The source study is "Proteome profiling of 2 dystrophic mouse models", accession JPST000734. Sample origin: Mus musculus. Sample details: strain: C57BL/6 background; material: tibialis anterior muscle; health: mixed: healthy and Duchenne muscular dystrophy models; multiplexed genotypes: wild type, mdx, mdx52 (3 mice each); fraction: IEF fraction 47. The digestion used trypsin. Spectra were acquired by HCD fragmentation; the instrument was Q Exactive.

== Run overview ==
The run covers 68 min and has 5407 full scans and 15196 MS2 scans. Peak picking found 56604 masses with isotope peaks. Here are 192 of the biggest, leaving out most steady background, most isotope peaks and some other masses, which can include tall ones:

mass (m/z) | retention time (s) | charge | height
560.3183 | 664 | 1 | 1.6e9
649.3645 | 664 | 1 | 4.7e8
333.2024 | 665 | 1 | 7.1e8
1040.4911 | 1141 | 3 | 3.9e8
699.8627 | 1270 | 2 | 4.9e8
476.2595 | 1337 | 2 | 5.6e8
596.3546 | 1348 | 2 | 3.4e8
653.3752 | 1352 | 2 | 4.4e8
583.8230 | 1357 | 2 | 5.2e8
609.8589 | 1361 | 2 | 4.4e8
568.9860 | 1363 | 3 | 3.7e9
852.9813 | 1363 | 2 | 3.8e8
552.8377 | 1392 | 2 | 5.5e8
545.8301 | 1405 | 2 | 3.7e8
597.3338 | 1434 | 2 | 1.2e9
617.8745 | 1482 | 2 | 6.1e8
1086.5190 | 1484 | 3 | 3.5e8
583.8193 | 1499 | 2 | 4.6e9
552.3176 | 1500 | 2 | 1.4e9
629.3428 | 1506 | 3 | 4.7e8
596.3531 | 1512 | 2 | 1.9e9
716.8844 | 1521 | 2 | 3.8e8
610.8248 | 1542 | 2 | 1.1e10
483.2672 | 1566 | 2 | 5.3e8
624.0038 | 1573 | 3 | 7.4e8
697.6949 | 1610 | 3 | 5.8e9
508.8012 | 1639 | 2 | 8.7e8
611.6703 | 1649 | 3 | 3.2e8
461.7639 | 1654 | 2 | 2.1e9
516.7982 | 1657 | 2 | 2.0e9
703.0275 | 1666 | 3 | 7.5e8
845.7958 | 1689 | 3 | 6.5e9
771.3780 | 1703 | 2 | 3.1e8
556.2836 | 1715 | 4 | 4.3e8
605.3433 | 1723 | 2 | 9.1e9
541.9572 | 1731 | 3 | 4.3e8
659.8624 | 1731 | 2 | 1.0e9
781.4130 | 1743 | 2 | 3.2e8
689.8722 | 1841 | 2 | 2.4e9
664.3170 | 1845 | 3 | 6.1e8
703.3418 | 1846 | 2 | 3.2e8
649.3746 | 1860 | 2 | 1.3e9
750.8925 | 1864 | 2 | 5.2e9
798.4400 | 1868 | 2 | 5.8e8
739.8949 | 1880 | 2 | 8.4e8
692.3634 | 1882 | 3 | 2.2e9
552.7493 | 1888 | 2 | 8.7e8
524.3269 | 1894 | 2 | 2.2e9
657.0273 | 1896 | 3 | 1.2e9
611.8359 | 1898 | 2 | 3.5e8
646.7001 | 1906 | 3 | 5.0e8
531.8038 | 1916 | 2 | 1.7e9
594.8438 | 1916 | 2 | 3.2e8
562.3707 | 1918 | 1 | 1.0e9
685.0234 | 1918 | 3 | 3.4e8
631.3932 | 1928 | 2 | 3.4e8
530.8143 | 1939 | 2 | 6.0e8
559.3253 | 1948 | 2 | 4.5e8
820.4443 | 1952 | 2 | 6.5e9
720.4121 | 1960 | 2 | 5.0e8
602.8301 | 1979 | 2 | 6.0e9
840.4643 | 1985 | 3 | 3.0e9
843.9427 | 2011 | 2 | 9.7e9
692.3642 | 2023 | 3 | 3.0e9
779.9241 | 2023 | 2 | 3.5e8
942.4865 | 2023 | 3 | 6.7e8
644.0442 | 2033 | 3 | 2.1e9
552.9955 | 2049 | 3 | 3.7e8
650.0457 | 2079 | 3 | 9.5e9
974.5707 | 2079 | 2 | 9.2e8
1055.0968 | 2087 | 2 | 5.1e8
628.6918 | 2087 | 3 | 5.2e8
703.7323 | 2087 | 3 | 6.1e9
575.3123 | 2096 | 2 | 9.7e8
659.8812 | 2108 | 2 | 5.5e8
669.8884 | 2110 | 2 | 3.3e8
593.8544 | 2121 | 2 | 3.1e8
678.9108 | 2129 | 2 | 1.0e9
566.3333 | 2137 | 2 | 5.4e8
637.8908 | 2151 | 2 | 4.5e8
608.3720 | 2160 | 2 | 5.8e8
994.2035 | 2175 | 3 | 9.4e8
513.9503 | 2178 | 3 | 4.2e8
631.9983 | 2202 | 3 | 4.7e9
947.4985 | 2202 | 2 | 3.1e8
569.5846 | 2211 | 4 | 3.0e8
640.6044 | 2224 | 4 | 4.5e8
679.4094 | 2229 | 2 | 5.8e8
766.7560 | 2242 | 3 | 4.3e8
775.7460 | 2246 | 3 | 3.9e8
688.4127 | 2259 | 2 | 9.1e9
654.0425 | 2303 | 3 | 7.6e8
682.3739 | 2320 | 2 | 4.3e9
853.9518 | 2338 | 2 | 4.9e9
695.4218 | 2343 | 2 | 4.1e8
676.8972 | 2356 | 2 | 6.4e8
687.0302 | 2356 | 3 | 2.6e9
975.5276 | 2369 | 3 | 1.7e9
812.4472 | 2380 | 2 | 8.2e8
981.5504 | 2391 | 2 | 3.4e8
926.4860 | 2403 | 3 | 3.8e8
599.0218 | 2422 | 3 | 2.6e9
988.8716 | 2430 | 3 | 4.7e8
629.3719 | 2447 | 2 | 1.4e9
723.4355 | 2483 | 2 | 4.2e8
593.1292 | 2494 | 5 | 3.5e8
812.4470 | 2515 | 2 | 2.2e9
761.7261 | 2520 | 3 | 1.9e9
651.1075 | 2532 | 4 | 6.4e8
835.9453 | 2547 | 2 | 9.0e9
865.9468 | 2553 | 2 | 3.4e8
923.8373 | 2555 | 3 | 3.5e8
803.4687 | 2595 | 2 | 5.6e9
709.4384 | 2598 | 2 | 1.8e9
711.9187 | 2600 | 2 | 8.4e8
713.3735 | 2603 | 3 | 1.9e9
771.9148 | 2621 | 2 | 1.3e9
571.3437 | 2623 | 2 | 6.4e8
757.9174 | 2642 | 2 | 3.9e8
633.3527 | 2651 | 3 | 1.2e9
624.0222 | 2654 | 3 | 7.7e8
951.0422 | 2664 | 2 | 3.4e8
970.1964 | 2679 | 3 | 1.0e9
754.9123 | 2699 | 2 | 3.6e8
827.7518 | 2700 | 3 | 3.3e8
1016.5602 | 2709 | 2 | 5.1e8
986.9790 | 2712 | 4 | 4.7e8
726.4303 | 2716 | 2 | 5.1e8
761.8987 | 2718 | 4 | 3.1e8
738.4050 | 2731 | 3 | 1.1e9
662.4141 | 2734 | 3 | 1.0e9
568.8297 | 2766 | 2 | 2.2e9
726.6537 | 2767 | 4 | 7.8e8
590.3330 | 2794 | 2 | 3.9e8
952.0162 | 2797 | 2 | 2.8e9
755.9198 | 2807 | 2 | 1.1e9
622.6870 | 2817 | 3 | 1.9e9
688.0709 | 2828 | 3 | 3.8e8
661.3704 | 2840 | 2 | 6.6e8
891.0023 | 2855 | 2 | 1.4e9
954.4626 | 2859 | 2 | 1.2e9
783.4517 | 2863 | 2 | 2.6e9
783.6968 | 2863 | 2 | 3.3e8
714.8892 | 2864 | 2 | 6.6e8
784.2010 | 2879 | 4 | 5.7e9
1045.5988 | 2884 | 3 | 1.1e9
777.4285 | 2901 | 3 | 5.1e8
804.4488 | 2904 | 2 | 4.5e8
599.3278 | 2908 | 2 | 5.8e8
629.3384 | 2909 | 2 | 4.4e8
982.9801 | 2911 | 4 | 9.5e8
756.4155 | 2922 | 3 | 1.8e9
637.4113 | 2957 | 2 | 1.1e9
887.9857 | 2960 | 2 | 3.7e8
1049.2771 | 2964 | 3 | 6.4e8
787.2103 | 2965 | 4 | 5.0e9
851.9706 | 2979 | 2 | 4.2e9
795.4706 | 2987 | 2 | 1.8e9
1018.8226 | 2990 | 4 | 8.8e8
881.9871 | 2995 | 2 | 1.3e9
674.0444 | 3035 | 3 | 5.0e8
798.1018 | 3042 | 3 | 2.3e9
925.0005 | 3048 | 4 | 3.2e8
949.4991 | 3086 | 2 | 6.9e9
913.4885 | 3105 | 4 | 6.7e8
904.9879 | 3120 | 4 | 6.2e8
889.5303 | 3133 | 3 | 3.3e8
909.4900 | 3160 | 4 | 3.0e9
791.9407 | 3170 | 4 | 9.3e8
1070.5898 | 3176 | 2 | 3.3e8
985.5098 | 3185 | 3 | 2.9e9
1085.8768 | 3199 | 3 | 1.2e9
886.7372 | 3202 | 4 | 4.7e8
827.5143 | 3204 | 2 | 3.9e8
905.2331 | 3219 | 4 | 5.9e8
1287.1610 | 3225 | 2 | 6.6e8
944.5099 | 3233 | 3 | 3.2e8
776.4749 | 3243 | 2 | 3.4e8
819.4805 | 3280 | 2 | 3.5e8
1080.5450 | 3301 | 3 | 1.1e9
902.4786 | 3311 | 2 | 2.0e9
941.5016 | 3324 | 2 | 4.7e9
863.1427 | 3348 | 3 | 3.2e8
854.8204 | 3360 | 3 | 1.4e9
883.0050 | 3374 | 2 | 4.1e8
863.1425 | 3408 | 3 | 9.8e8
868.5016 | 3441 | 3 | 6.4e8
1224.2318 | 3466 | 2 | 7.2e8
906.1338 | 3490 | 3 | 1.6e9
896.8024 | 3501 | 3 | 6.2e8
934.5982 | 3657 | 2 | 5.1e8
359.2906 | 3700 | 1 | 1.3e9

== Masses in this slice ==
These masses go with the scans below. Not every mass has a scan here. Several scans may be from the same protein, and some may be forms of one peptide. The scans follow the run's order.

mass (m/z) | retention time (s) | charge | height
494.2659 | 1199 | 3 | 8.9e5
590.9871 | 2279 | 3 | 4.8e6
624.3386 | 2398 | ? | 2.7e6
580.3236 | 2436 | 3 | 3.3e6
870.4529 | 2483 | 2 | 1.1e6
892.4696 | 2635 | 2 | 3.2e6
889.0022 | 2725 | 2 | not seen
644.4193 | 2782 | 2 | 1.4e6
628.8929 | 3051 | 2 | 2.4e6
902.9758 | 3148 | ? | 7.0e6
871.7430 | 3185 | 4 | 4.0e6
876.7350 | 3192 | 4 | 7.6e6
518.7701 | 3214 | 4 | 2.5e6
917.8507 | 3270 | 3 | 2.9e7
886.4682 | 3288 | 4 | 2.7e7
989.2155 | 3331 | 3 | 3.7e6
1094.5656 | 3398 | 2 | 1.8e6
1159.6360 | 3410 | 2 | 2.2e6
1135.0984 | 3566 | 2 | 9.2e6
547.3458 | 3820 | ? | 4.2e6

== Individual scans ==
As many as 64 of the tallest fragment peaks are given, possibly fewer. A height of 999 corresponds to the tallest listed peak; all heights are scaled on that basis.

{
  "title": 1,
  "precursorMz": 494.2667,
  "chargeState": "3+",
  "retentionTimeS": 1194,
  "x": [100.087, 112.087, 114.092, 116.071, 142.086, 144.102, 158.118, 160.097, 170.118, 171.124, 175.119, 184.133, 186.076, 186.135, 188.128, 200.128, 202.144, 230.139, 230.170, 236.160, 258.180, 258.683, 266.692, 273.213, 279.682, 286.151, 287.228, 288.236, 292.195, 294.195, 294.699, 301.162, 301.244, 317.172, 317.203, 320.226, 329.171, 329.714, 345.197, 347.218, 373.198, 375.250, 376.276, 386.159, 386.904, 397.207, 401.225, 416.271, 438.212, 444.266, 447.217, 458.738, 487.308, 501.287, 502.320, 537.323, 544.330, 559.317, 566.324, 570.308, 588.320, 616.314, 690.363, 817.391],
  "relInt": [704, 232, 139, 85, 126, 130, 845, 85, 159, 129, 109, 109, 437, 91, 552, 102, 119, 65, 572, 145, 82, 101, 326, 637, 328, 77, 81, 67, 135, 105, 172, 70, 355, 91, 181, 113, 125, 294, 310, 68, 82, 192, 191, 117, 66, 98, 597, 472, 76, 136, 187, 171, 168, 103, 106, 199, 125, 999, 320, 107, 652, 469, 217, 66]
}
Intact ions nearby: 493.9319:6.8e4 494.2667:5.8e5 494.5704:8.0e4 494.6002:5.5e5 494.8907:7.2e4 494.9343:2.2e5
Peak identities: y1 = 175.119; b1 = 317.203; b2 = 416.271; b3 = 487.308; b4 = 544.330; imm(R-NH3) = 112.087; cleaved tag = 230.170
Proposed peptide: (tmt)-SVAGGGTM(ox)SVNVR isolated at M+1
Chance of being right: 30%
Alternatives: something unlisted (prob. 70%)
Source protein: E3 ubiquitin-protein ligase RNF146 (Rnf146, Q9CZW6), if the peptide is right

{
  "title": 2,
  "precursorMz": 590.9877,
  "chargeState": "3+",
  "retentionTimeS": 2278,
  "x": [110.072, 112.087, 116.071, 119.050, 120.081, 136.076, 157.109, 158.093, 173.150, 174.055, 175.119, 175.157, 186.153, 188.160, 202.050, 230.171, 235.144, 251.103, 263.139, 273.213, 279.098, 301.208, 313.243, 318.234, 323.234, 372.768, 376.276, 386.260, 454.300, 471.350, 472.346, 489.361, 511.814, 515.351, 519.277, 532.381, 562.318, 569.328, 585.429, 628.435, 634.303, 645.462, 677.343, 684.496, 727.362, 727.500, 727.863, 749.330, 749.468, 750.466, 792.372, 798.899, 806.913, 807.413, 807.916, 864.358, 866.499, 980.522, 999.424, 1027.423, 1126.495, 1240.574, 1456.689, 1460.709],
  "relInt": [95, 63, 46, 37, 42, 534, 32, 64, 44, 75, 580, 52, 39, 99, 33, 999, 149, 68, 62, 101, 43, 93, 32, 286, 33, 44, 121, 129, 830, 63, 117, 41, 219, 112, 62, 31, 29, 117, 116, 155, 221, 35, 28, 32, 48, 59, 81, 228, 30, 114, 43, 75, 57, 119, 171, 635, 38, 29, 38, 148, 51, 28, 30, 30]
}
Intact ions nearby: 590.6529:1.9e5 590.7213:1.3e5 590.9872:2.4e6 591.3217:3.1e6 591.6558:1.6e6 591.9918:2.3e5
Peak identities: y1 = 175.119; y2 = 532.381; y3 = 645.462; y3++ = 323.234; y4++ = 372.768; y5++ = 454.300; y6++ = 511.814; y7++ = 569.328; b1 = 301.208; b2 = 519.277; b3 = 634.303; b4 = 749.330; b5 = 864.358; b6 = 1027.423; b7 = 1126.495; y1-H2O = 157.109; y1-NH3 = 158.093; y2-NH3 = 515.351; y3-NH3 = 628.435; y4-NH3 = 727.500; y9-NH3++ = 727.362; a1 = 273.213; a6 = 999.424; internal-YV-CO = 235.144; internal-DY-CO = 251.103; internal-YV = 263.139; internal-DY = 279.098; internal-LK(tmt) = 471.350; imm(R-NH3) = 112.087; imm(Y) = 136.076; cleaved tag = 230.171; y9-NH3++ iso1 = 727.863
Proposed peptide: (tmt)-AW(diox)DDDYVLK(tmt)R
Chance of being right: 90%
Source protein: E3 ubiquitin-protein ligase HECTD1 (Hectd1, Q69ZR2)

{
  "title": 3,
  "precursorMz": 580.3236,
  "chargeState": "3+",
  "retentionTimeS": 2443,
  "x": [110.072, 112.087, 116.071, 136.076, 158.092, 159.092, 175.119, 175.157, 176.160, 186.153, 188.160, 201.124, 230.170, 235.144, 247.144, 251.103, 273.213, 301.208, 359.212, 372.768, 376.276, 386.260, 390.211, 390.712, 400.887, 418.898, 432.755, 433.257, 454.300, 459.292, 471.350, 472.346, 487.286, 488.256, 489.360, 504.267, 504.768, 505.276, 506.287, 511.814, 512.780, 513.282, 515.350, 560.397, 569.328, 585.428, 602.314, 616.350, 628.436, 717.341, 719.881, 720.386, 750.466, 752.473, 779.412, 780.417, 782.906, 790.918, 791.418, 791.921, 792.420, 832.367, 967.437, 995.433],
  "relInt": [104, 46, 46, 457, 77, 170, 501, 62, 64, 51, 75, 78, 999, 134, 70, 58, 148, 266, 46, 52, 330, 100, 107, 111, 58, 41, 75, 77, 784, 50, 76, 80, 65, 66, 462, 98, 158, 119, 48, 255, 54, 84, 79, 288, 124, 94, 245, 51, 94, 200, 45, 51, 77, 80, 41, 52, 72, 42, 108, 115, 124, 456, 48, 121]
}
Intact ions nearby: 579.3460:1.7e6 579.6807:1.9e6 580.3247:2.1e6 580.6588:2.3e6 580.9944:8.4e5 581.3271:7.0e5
Compared with scan 2, the neutral mass is about 31.99 Da lighter. The peaks in common include that scan's b1, y1, y4++, y5++, y6++ and y7++. Moved by the same mass: that scan's b2 to 487.286, b3 to 602.314, b4 to 717.341, b5 to 832.367, b6 to 995.433.
Peak identities: y1 = 175.119; y4++ = 372.768; y5++ = 454.300; y6++ = 511.814; y7++ = 569.328; y9++ = 719.881; b1 = 301.208; b2 = 487.286; b3 = 602.314; b4 = 717.341; b5 = 832.367; b6 = 995.433; y1-NH3 = 158.092; y2-NH3 = 515.350; y3-NH3 = 628.436; a1 = 273.213; a2 = 459.292; a6 = 967.437; internal-LK(tmt) = 471.350; imm(R-NH3) = 112.087; imm(Y) = 136.076; imm(W) = 159.092; cleaved tag = 230.170; y9++ iso1 = 720.386
Proposed peptide: (tmt)-AWDDDYVLK(tmt)R
Chance of being right: 99%
Source protein: E3 ubiquitin-protein ligase HECTD1 (Hectd1, Q69ZR2)

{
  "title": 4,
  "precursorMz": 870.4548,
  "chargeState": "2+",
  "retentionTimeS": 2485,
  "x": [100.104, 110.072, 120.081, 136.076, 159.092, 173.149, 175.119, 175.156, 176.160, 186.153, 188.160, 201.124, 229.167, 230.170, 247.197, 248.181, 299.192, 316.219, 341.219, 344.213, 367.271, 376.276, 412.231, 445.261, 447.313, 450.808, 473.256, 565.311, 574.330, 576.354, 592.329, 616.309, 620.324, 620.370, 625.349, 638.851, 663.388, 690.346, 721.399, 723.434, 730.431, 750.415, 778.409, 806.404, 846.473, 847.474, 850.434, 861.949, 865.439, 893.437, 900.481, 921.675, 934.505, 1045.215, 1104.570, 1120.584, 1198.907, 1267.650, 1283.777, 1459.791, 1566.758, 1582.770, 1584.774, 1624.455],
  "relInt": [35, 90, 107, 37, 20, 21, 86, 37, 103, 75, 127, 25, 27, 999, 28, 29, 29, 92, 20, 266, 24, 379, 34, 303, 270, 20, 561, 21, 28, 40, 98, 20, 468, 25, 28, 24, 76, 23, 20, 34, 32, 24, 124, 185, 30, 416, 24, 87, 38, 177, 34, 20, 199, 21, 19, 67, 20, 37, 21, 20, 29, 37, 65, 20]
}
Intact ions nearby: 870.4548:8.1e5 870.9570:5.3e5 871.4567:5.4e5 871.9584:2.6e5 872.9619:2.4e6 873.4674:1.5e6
Peak identities: y1 = 376.276; y2 = 447.313; y3 = 576.354; y4 = 663.388; y5 = 750.415; y6 = 847.474; y7 = 934.505; y8 = 1120.584; y9 = 1267.650; b1 = 344.213; b2 = 473.256; b3 = 620.324; b4 = 806.404; b5 = 893.437; a1 = 316.219; a2 = 445.261; a3 = 592.329; a4 = 778.409; a5 = 865.439; precursor-NH3++ = 861.949; imm(F) = 120.081; imm(W) = 159.092; cleaved tag = 230.170
Proposed peptide: (tmt)-NEFWSPSSEAK(tmt)
Chance of being right: 99%
Source protein: Rho GTPase-activating protein 25 (Arhgap25, Q8BYW1)

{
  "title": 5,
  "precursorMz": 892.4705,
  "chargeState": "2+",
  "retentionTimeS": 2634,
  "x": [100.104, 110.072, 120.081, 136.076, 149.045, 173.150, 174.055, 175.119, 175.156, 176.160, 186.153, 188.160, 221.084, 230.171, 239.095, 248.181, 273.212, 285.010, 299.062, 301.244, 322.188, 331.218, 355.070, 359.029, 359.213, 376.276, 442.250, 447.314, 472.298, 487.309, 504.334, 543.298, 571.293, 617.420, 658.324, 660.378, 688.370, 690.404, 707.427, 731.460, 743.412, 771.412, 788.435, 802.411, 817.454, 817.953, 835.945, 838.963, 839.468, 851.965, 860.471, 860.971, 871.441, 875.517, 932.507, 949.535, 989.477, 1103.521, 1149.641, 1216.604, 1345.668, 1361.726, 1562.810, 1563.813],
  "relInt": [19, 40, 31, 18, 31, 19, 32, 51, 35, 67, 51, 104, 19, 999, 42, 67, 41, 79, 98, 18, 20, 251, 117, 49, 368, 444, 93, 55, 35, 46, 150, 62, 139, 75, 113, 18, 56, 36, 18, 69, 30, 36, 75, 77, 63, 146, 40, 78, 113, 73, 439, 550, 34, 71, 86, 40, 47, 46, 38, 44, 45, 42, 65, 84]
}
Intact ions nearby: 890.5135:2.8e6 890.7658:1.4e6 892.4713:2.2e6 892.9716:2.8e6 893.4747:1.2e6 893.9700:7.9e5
Peak identities: y1 = 376.276; y2 = 504.334; y3 = 617.420; y4 = 731.460; y5 = 949.535; y7 = 1149.641; b1 = 359.213; y2-NH3 = 487.309; y5-NH3 = 932.507; y9-CH4SO = 1361.726; b2-CH4SO = 442.250; b3-CH4SO = 571.293; b4-CH4SO = 658.324; b5-CH4SO = 771.412; b6-CH4SO = 989.477; b7-CH4SO = 1103.521; b8-CH4SO = 1216.604; a1 = 331.218; precursor-CH4SO++ = 860.471; cleaved tag = 230.171; precursor-CH4SO++ iso1 = 860.971
Proposed peptide: (tmt)-EM(ox)ESIW(diox)NLQK(tmt)
Chance of being right: 90%
Source protein: FMR1-interacting protein NUFIP2 (Nufip2, Q5F2E7)

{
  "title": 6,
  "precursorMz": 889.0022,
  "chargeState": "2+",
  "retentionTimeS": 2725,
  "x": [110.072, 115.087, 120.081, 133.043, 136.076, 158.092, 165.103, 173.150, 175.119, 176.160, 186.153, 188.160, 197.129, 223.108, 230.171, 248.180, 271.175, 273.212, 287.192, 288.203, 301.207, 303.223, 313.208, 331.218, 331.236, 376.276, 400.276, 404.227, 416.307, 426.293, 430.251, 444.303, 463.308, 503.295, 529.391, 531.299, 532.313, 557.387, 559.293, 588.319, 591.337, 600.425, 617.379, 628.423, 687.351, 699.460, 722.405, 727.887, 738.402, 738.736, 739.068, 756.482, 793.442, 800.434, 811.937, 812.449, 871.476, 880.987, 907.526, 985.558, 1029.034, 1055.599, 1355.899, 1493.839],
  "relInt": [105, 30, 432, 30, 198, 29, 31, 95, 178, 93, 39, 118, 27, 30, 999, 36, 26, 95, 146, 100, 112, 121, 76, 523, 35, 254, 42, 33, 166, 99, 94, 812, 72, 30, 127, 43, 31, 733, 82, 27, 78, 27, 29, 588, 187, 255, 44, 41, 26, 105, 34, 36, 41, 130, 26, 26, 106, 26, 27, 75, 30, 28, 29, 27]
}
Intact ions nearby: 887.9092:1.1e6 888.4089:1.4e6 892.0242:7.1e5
Peak identities: y1 = 376.276; y4 = 722.405; y5 = 793.442; b1 = 301.207; b2 = 430.251; b3 = 559.293; b4 = 687.351; b5 = 800.434; b6 = 871.476; b8 = 1055.599; a1 = 273.212; a3 = 531.299; cleaved tag = 230.171
Proposed peptide: (tmt)-AEEQLALATNMK(tmt)
Chance of being right: 90%
Source protein: Neutrophil cytosol factor 2 (Ncf2, O70145)

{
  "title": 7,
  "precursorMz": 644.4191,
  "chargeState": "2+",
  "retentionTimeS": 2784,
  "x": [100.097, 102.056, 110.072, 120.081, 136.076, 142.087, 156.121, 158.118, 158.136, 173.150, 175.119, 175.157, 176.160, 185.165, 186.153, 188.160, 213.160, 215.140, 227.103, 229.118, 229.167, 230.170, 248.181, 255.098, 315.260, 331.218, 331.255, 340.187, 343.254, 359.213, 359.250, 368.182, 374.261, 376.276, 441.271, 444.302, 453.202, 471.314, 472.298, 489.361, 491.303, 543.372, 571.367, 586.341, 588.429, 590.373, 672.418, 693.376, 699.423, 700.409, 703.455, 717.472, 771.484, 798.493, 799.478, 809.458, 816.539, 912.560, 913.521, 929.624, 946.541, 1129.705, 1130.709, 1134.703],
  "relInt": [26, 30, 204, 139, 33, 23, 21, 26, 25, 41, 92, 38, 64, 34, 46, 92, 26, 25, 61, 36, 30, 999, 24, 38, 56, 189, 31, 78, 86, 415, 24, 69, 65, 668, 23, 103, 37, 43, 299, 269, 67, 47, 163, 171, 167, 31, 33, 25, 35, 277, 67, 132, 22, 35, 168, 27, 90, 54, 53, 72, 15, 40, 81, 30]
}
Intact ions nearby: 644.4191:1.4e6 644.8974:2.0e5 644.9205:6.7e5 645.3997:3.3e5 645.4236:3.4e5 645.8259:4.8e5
Peak identities: y1 = 376.276; y2 = 489.361; y3 = 588.429; y4 = 717.472; y5 = 816.539; y6 = 929.624; b1 = 359.213; b2 = 472.298; b3 = 571.367; b4 = 700.409; b5 = 799.478; b6 = 912.560; y1-NH3 = 359.250; a1 = 331.218; a2 = 444.302; a3 = 543.372; a4 = 672.418; a5 = 771.484; internal-LV-CO = 185.165; internal-LV = 213.160; internal-VE = 229.118; internal-LVEV = 441.271; imm(E) = 102.056; cleaved tag = 230.170
Proposed peptide: (tmt)-ELVEVLK(tmt)
Chance of being right: 90%
Alternatives: (tmt)-ELVEVIK(tmt) (prob. 5%)
Source protein: NADH dehydrogenase [ubiquinone] 1 alpha subcomplex subunit 12 (Ndufa12, Q7TMF3) (or a close relative)
Likely interfering peptide: (tmt)-LQDLVDK(tmt), 2+, precursor 644.90. Ions: b2 = 471.314; y2 = 491.303; b3 = 586.341; y3 = 590.373; b4 = 699.423; y4 = 703.455; b5 = 798.493; b6 = 913.521; y6 = 946.541

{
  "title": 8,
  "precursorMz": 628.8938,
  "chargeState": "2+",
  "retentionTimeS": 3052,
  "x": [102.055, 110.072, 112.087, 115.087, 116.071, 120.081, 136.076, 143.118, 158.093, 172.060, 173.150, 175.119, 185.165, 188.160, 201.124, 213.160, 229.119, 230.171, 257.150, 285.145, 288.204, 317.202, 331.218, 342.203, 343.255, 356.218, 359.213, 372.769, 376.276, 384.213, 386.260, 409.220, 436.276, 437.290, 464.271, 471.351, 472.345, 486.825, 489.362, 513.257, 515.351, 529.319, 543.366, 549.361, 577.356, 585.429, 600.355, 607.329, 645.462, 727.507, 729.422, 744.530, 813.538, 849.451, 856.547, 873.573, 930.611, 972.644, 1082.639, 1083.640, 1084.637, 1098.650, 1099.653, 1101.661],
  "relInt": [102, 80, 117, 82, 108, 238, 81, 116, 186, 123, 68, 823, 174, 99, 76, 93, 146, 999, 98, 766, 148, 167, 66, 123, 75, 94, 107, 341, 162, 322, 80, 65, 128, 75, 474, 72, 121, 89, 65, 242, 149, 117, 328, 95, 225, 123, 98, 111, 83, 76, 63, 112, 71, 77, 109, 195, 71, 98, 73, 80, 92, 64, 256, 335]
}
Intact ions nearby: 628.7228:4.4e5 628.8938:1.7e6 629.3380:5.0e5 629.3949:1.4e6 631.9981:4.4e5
Peak identities: y1 = 175.119; y3 = 645.462; y4 = 744.530; y4++ = 372.769; y5 = 873.573; y5++ = 437.290; y6 = 972.644; y6++ = 486.825; y7++ = 543.366; b1 = 172.060; b2 = 285.145; b3 = 384.213; b4 = 513.257; y1-NH3 = 158.093; y2-NH3 = 515.351; y4-NH3 = 727.507; y5-NH3 = 856.547; a2 = 257.150; a3 = 356.218; internal-LV-CO = 185.165; internal-VE-CO = 201.124; internal-LV = 213.160; internal-VE = 229.119; internal-LVE = 342.203; internal-LK(tmt) = 471.351; imm(E) = 102.055; imm(R-NH3) = 112.087; cleaved tag = 230.171
Proposed peptide: (ac)-ELVEVLK(tmt)R
Chance of being right: 99%
Source protein: NADH dehydrogenase [ubiquinone] 1 alpha subcomplex subunit 12 (Ndufa12, Q7TMF3)

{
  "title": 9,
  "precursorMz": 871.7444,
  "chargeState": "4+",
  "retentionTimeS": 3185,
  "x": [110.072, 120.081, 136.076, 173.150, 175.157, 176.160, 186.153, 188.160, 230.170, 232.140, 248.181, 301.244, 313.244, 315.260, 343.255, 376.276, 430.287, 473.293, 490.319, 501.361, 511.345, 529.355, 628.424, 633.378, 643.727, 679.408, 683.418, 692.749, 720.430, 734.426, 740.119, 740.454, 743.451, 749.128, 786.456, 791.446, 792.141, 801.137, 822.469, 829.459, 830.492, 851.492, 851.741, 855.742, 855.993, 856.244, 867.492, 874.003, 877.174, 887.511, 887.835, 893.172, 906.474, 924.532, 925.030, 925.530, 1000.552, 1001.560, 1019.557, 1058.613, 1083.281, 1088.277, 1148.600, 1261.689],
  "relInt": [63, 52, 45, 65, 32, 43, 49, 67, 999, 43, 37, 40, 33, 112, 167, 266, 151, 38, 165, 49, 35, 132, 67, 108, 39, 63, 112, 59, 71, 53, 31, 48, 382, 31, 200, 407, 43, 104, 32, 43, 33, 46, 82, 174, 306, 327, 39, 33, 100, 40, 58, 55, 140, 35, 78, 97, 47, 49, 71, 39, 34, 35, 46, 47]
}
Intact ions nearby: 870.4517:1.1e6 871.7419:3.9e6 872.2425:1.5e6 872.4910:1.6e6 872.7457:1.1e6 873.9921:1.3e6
Peak identities: y1 = 376.276; y2 = 490.319; y3 = 633.378; y4 = 734.426; y5 = 791.446; y6 = 906.474; y7 = 1019.557; y8 = 1148.600; y9 = 1261.689; b1 = 343.255; b2 = 430.287; b3 = 529.355; b4 = 628.424; b5 = 743.451; b7 = 1000.552; b8++ = 679.408; b10++ = 786.456; b11+++ = 643.727; b12+++ = 692.749; b15+++ = 822.469; y2-NH3 = 473.293; b3-H2O = 511.345; b9-NH3++ = 720.430; a1 = 315.260; a3 = 501.361; precursor-CH4SO++++ = 855.742; precursor-NH3++++ = 867.492; imm(F) = 120.081; cleaved tag = 230.170; precursor-CH4SO++++ iso1 = 855.993; precursor-CH4SO++++ iso2 = 856.244; b7 iso1 = 1001.560
Proposed peptide: (tmt)-LSVVDQEK(tmt)VDK(tmt)FM(ox)IELDGTE(me)NK(tmt)
Chance of being right: 90%
Source protein: Beta-enolase (Eno3, P21550)

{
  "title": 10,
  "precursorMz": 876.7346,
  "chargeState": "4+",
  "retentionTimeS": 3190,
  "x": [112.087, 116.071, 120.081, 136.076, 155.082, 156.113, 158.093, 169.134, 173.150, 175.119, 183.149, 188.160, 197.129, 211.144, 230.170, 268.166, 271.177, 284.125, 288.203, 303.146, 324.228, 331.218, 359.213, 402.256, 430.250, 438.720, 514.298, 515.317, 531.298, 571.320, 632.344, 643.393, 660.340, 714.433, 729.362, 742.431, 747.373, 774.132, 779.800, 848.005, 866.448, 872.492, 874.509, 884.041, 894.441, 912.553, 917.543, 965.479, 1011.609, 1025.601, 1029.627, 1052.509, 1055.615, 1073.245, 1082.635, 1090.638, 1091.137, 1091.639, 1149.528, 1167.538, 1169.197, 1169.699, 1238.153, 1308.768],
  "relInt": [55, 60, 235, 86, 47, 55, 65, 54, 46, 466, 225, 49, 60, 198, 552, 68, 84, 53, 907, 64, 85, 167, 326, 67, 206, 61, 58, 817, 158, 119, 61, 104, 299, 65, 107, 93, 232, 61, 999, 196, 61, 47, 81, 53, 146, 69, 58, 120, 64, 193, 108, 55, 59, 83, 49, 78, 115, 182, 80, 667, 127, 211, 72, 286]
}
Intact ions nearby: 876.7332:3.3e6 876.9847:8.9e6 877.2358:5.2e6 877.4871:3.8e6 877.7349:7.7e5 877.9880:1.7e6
Peak identities: y1 = 175.119; y2 = 288.203; y4 = 514.298; y5 = 571.320; y7 = 1029.627; y7++ = 515.317; y14++ = 848.005; y19++ = 1169.197; y19+++ = 779.800; b1 = 359.213; b2 = 430.250; b3 = 531.298; b4 = 660.340; b5 = 747.373; b6 = 894.441; b7 = 965.479; b8 = 1052.509; b9 = 1167.538; b21++ = 1238.153; y1-NH3 = 158.093; y2-NH3 = 271.177; y7-H2O = 1011.609; y15-NH3++ = 917.543; y17-NH3++ = 1055.615; b5-H2O = 729.362; b9-H2O = 1149.528; a1 = 331.218; a2 = 402.256; a4 = 632.344; a6 = 866.448; internal-GP = 155.082; internal-PV-CO = 169.134; internal-PI-CO = 183.149; internal-PV = 197.129; internal-PI = 211.144; internal-PVA = 268.166; internal-GPE = 284.125; internal-PIL = 324.228; internal-PILYR = 643.393; imm(R-NH3) = 112.087; imm(F) = 120.081; imm(Y) = 136.076; cleaved tag = 230.170; y19++ iso1 = 1169.699
Proposed peptide: (tmt)-EATESFASDPILYRPVAVALDTK(tmt)GPEIR
Chance of being right: 99%
Source protein: Pyruvate kinase PKM (Pkm, P52480)

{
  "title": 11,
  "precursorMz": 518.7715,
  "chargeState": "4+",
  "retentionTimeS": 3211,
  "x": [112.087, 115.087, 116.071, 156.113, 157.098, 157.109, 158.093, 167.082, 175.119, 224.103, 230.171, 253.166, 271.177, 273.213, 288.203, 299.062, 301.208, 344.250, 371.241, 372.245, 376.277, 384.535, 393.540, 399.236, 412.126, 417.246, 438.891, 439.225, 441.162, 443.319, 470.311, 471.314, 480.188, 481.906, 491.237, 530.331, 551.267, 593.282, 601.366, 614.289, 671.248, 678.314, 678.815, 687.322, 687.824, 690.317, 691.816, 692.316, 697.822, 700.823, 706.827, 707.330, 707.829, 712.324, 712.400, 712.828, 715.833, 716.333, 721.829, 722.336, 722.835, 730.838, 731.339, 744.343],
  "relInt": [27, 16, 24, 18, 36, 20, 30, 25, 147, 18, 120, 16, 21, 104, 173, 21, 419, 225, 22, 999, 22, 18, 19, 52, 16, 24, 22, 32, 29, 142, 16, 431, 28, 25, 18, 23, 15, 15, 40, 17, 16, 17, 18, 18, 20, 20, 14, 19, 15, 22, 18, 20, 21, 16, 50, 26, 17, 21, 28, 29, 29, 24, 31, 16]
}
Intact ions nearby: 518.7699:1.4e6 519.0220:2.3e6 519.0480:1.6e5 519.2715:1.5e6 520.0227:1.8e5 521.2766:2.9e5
Peak identities: y1 = 175.119; y2 = 288.203; y3 = 417.246; y4 = 530.331; y5 = 601.366; y9++ = 551.267; b1 = 301.208; b2 = 372.245; b3 = 471.314; y1-H2O = 157.109; y1-NH3 = 158.093; y2-NH3 = 271.177; y3-H2O = 399.236; y10-NH3++ = 593.282; y13-NH3++ = 700.823; y14-NH3++ = 744.343; a1 = 273.213; a2 = 344.250; a3 = 443.319; imm(R-NH3) = 112.087; cleaved tag = 230.171
Proposed peptide: (tmt)-AAVPSGASTGIYEALELR with a potassium ion in place of a proton (+37.956 Da) (unlocalised)
Chance of being right: 90%
Source protein: Beta-enolase (Eno3, P21550) (or a close relative)

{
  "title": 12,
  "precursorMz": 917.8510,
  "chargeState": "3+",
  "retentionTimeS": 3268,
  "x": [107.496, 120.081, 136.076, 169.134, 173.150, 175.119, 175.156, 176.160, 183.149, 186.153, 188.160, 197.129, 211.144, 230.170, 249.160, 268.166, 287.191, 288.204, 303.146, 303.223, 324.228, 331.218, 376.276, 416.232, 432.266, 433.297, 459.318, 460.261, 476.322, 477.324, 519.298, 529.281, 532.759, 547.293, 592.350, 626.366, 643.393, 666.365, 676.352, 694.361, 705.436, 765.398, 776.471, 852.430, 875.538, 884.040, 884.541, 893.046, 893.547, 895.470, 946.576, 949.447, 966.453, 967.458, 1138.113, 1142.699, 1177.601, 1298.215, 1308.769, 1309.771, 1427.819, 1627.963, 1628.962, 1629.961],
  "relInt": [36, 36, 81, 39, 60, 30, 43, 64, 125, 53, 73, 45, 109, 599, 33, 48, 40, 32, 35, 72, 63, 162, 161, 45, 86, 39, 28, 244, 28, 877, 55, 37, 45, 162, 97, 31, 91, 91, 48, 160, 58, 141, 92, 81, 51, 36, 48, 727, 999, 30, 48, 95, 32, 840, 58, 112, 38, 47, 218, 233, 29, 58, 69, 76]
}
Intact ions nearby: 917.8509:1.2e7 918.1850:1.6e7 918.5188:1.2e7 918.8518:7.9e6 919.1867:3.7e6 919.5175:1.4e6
Peak identities: y1 = 376.276; y2 = 477.324; y3 = 592.350; y4 = 705.436; y5 = 776.471; y6 = 875.538; y7 = 946.576; y9 = 1142.699; y14++ = 893.046; b1 = 331.218; b2 = 460.261; b3 = 547.293; b4 = 694.361; b5 = 765.398; b6 = 852.430; b7 = 967.458; b9 = 1177.601; b19++ = 1138.113; y2-H2O = 459.318; y14-H2O++ = 884.040; y14-NH3++ = 884.541; b3-H2O = 529.281; b4-H2O = 676.352; b7-H2O = 949.447; a1 = 303.223; a2 = 432.266; a3 = 519.298; a4 = 666.365; internal-PV-CO = 169.134; internal-PI-CO = 183.149; internal-PV = 197.129; internal-PI = 211.144; internal-PVA = 268.166; internal-PIL = 324.228; internal-PILYR = 643.393; imm(F) = 120.081; imm(Y) = 136.076; cleaved tag = 230.170; y14++ iso1 = 893.547
Proposed peptide: (tmt)-TESFASDPILYRPVAVALDTK(tmt)
Chance of being right: 99%
Source protein: Pyruvate kinase PKM (Pkm, P52480)

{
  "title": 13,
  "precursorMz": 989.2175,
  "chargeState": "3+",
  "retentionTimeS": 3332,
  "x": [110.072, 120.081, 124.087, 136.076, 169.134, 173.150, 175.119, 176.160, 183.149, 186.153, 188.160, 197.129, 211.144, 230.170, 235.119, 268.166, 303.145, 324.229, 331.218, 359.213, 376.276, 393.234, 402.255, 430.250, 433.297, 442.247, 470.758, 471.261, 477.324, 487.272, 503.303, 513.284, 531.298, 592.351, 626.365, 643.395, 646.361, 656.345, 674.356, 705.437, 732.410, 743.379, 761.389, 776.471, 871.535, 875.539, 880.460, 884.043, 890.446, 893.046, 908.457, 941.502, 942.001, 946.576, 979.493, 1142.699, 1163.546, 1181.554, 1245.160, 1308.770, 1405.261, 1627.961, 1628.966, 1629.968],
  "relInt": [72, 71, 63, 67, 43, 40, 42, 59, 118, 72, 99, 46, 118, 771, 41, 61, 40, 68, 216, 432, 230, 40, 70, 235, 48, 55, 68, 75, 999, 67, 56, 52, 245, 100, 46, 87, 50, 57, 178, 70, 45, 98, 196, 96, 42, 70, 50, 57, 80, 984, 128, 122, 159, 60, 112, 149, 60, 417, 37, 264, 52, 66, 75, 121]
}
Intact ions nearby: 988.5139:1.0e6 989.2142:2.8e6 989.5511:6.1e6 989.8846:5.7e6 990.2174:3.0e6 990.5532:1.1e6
Compared with scan 12, this peptide measures about 214.10 Da heavier. The peaks in common include that scan's y2, y3, y4, y5, y6, y7, y9 and y14++. Moved by the same mass: that scan's b2 to 674.356 (b4 here), b3 to 761.389 (b5 here), b4 to 908.457 (b6 here), b5 to 979.493 (b7 here), b7 to 1181.554 (b9 here).
Peak identities: y1 = 376.276; y2 = 477.324; y3 = 592.351; y4 = 705.437; y5 = 776.471; y6 = 875.539; y7 = 946.576; y9 = 1142.699; y14++ = 893.046; b1 = 359.213; b2 = 430.250; b3 = 531.298; b4 = 674.356; b5 = 761.389; b6 = 908.457; b7 = 979.493; b9 = 1181.554; b21++ = 1245.160; y14-H2O++ = 884.043; b3-H2O = 513.284; b4-H2O = 656.345; b5-H2O = 743.379; b6-H2O = 890.446; b9-H2O = 1163.546; a1 = 331.218; a2 = 402.255; a3 = 503.303; a4 = 646.361; a6 = 880.460; internal-PV-CO = 169.134; internal-PI-CO = 183.149; internal-PV = 197.129; internal-PI = 211.144; internal-PVA = 268.166; internal-PIL = 324.229; internal-PILYR = 643.395; imm(F) = 120.081; imm(Y) = 136.076; cleaved tag = 230.170
Proposed peptide: (tmt)-EATE(me)SFASDPILYRPVAVALDTK(tmt)
Chance of being right: 90%
Source protein: Pyruvate kinase PKM (Pkm, P52480)

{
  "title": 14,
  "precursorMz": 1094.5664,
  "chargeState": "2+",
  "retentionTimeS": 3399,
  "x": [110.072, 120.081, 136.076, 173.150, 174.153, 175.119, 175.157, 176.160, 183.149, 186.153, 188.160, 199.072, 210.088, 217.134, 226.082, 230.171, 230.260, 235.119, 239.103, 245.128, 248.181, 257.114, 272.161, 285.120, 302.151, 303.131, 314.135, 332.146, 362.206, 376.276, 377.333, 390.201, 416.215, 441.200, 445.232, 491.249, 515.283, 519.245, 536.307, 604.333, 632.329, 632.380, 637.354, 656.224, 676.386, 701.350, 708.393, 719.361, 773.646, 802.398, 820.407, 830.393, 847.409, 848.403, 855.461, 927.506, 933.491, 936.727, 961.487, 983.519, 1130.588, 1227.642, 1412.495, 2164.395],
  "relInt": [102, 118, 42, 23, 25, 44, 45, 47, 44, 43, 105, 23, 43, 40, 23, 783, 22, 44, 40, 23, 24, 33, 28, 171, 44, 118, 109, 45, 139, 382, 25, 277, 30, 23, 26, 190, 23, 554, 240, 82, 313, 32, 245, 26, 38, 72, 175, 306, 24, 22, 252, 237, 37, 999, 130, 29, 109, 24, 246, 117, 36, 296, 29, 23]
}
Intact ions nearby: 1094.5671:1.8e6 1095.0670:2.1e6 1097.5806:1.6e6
Peak identities: y1 = 376.276; y2 = 536.307; y3 = 637.354; y4 = 708.393; y5 = 855.461; y7 = 983.519; y8 = 1130.588; y9 = 1227.642; b1 = 390.201; b2 = 519.245; b3 = 632.329; b4 = 719.361; b5 = 848.403; b6 = 961.487; b4-H2O = 701.350; b5-H2O = 830.393; a1 = 362.206; a2 = 491.249; a3 = 604.333; a5 = 820.407; a6 = 933.491; internal-PF-CO = 217.134; internal-PF = 245.128; internal-PFG = 302.151; imm(F) = 120.081; cleaved tag = 230.171
Proposed peptide: (tmt)-C(cam)ELSEIPFGAFATC(cam)K(tmt)
Chance of being right: 99%
Source protein: E3 ubiquitin-protein ligase LRSAM1 (Lrsam1, Q80ZI6)

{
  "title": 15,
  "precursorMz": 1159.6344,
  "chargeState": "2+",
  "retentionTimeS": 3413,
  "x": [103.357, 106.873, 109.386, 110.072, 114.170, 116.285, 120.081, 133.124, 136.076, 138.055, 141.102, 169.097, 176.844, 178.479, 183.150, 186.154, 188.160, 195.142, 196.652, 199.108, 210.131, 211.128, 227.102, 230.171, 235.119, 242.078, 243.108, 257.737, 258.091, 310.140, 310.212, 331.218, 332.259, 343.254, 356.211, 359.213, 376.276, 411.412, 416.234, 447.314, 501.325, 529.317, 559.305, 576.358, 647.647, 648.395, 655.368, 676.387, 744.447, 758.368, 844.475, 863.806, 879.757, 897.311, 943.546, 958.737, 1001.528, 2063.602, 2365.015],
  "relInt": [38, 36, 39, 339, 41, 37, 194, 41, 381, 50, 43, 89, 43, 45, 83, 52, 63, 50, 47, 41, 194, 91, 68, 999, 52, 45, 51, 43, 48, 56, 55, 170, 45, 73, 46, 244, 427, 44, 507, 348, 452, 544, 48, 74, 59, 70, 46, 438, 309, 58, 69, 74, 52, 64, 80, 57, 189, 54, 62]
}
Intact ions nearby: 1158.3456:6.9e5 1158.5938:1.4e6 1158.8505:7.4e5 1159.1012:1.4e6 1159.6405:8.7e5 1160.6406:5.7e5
Peak identities: y1 = 376.276; y2 = 447.314; y3 = 576.358; y5 = 744.447; y7 = 1001.528; b1 = 359.213; b2 = 416.234; b3 = 529.317; b4 = 676.387; b6 = 844.475; b7 = 943.546; a1 = 331.218; a3 = 501.325; a4 = 648.395; internal-PA-CO = 141.102; internal-PA = 169.097; internal-PC(cam) = 258.091; imm(F) = 120.081; cleaved tag = 230.171
Proposed peptide: (tmt)-EGIFPAVFVQPC(cam)PAEAK(tmt)
Chance of being right: 99%
Source protein: SH3 domain-containing protein 19 (Sh3d19, Q91X43)

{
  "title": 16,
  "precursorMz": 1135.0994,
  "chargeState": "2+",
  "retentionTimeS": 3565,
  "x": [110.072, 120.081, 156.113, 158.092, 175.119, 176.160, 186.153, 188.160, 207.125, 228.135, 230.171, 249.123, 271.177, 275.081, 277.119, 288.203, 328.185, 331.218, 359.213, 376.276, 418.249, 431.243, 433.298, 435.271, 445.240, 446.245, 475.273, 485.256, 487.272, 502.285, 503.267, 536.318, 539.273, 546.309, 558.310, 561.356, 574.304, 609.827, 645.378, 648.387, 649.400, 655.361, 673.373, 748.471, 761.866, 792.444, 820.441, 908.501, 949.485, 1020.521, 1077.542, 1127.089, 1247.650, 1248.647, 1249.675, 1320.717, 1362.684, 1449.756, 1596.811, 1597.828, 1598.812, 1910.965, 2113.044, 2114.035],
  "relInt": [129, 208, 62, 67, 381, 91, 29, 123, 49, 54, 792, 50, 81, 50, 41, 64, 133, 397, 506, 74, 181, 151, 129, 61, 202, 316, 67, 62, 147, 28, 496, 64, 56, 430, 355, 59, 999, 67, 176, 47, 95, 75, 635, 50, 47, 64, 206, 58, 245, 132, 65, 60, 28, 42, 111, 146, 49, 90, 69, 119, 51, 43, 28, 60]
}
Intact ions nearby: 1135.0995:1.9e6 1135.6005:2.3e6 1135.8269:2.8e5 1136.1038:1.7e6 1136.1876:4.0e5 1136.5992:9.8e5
Peak identities: y1 = 175.119; y2 = 288.203; y3 = 435.271; y4 = 536.318; y5 = 649.400; y6 = 748.471; y7 = 908.501; y11 = 1249.675; y12 = 1320.717; y13 = 1449.756; y14 = 1596.811; y18 = 1910.965; b1 = 359.213; b2 = 446.245; b3 = 503.267; b4 = 574.304; b5 = 673.373; b6 = 820.441; b7 = 949.485; b8 = 1020.521; b9 = 1077.542; b11 = 1247.650; y1-NH3 = 158.092; y2-NH3 = 271.177; b3-H2O = 485.256; b5-H2O = 655.361; a1 = 331.218; a2 = 418.249; a3 = 475.273; a4 = 546.309; a5 = 645.378; a6 = 792.444; internal-LN = 228.135; internal-TF = 249.123; internal-NC(cam) = 275.081; internal-FE = 277.119; imm(F) = 120.081; cleaved tag = 230.171; b11 iso1 = 1248.647; y14 iso1 = 1597.828
Proposed peptide: (tmt)-ESGAVFEAGGLNC(cam)VLTFIR
Chance of being right: 99%
Source protein: E3 ubiquitin-protein ligase HECTD1 (Hectd1, Q69ZR2)

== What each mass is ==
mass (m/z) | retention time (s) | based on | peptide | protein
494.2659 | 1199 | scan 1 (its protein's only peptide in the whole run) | (tmt)-SVAGGGTM(ox)SVNVR isolated at M+1 (only a guess) | Rnf146, if the peptide is right (rests on one peptide)
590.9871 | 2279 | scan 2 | (tmt)-AW(diox)DDDYVLK(tmt)R | Hectd1
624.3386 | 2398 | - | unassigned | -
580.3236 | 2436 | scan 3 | (tmt)-AWDDDYVLK(tmt)R | Hectd1
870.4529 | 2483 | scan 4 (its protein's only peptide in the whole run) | (tmt)-NEFWSPSSEAK(tmt) | Arhgap25 (rests on one peptide)
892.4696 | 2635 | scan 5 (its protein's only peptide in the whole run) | (tmt)-EM(ox)ESIW(diox)NLQK(tmt) | Nufip2 (rests on one peptide)
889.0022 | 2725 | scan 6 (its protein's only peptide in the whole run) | (tmt)-AEEQLALATNMK(tmt) | Ncf2 (rests on one peptide)
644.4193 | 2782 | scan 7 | (tmt)-ELVEVLK(tmt) | Ndufa12 (or a close relative)
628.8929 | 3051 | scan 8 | (ac)-ELVEVLK(tmt)R | Ndufa12
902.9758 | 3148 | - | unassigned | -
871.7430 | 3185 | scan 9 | (tmt)-LSVVDQEK(tmt)VDK(tmt)FM(ox)IELDGTE(me)NK(tmt) | Eno3
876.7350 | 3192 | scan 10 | (tmt)-EATESFASDPILYRPVAVALDTK(tmt)GPEIR | Pkm
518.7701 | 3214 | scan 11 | (tmt)-AAVPSGASTGIYEALELR with a potassium ion in place of a proton (+37.956 Da) (unlocalised) | Eno3 (or a close relative)
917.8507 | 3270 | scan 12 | (tmt)-TESFASDPILYRPVAVALDTK(tmt) | Pkm
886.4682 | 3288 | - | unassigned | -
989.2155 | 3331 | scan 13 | (tmt)-EATE(me)SFASDPILYRPVAVALDTK(tmt) | Pkm
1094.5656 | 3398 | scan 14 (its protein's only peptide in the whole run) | (tmt)-C(cam)ELSEIPFGAFATC(cam)K(tmt) | Lrsam1 (rests on one peptide)
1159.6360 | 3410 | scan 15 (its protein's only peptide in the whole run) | (tmt)-EGIFPAVFVQPC(cam)PAEAK(tmt) | Sh3d19 (rests on one peptide)
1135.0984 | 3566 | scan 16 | (tmt)-ESGAVFEAGGLNC(cam)VLTFIR | Hectd1
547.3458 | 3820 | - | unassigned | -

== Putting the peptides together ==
- Scans 2, 3 and 16: 2 peptides of E3 ubiquitin-protein ligase HECTD1 (Hectd1, Q69ZR2). These scans cover residues 134-152 and 1765-1774 of its 2618 residues.
- Scans 7 and 8: 2 peptides of NADH dehydrogenase [ubiquinone] 1 alpha subcomplex subunit 12 (Ndufa12, Q7TMF3). These scans cover residues 2-9 of its 145 residues. 1 of the peptides could also come from a close relative.
- Scans 9 and 11: 2 peptides of Beta-enolase (Eno3, P21550). These scans cover residues 33-50 and 82-103 of its 434 residues. 1 of the peptides could also come from a close relative.
- Scans 10, 12 and 13: 3 peptides of Pyruvate kinase PKM (Pkm, P52480). These scans cover residues 93-120 of its 531 residues.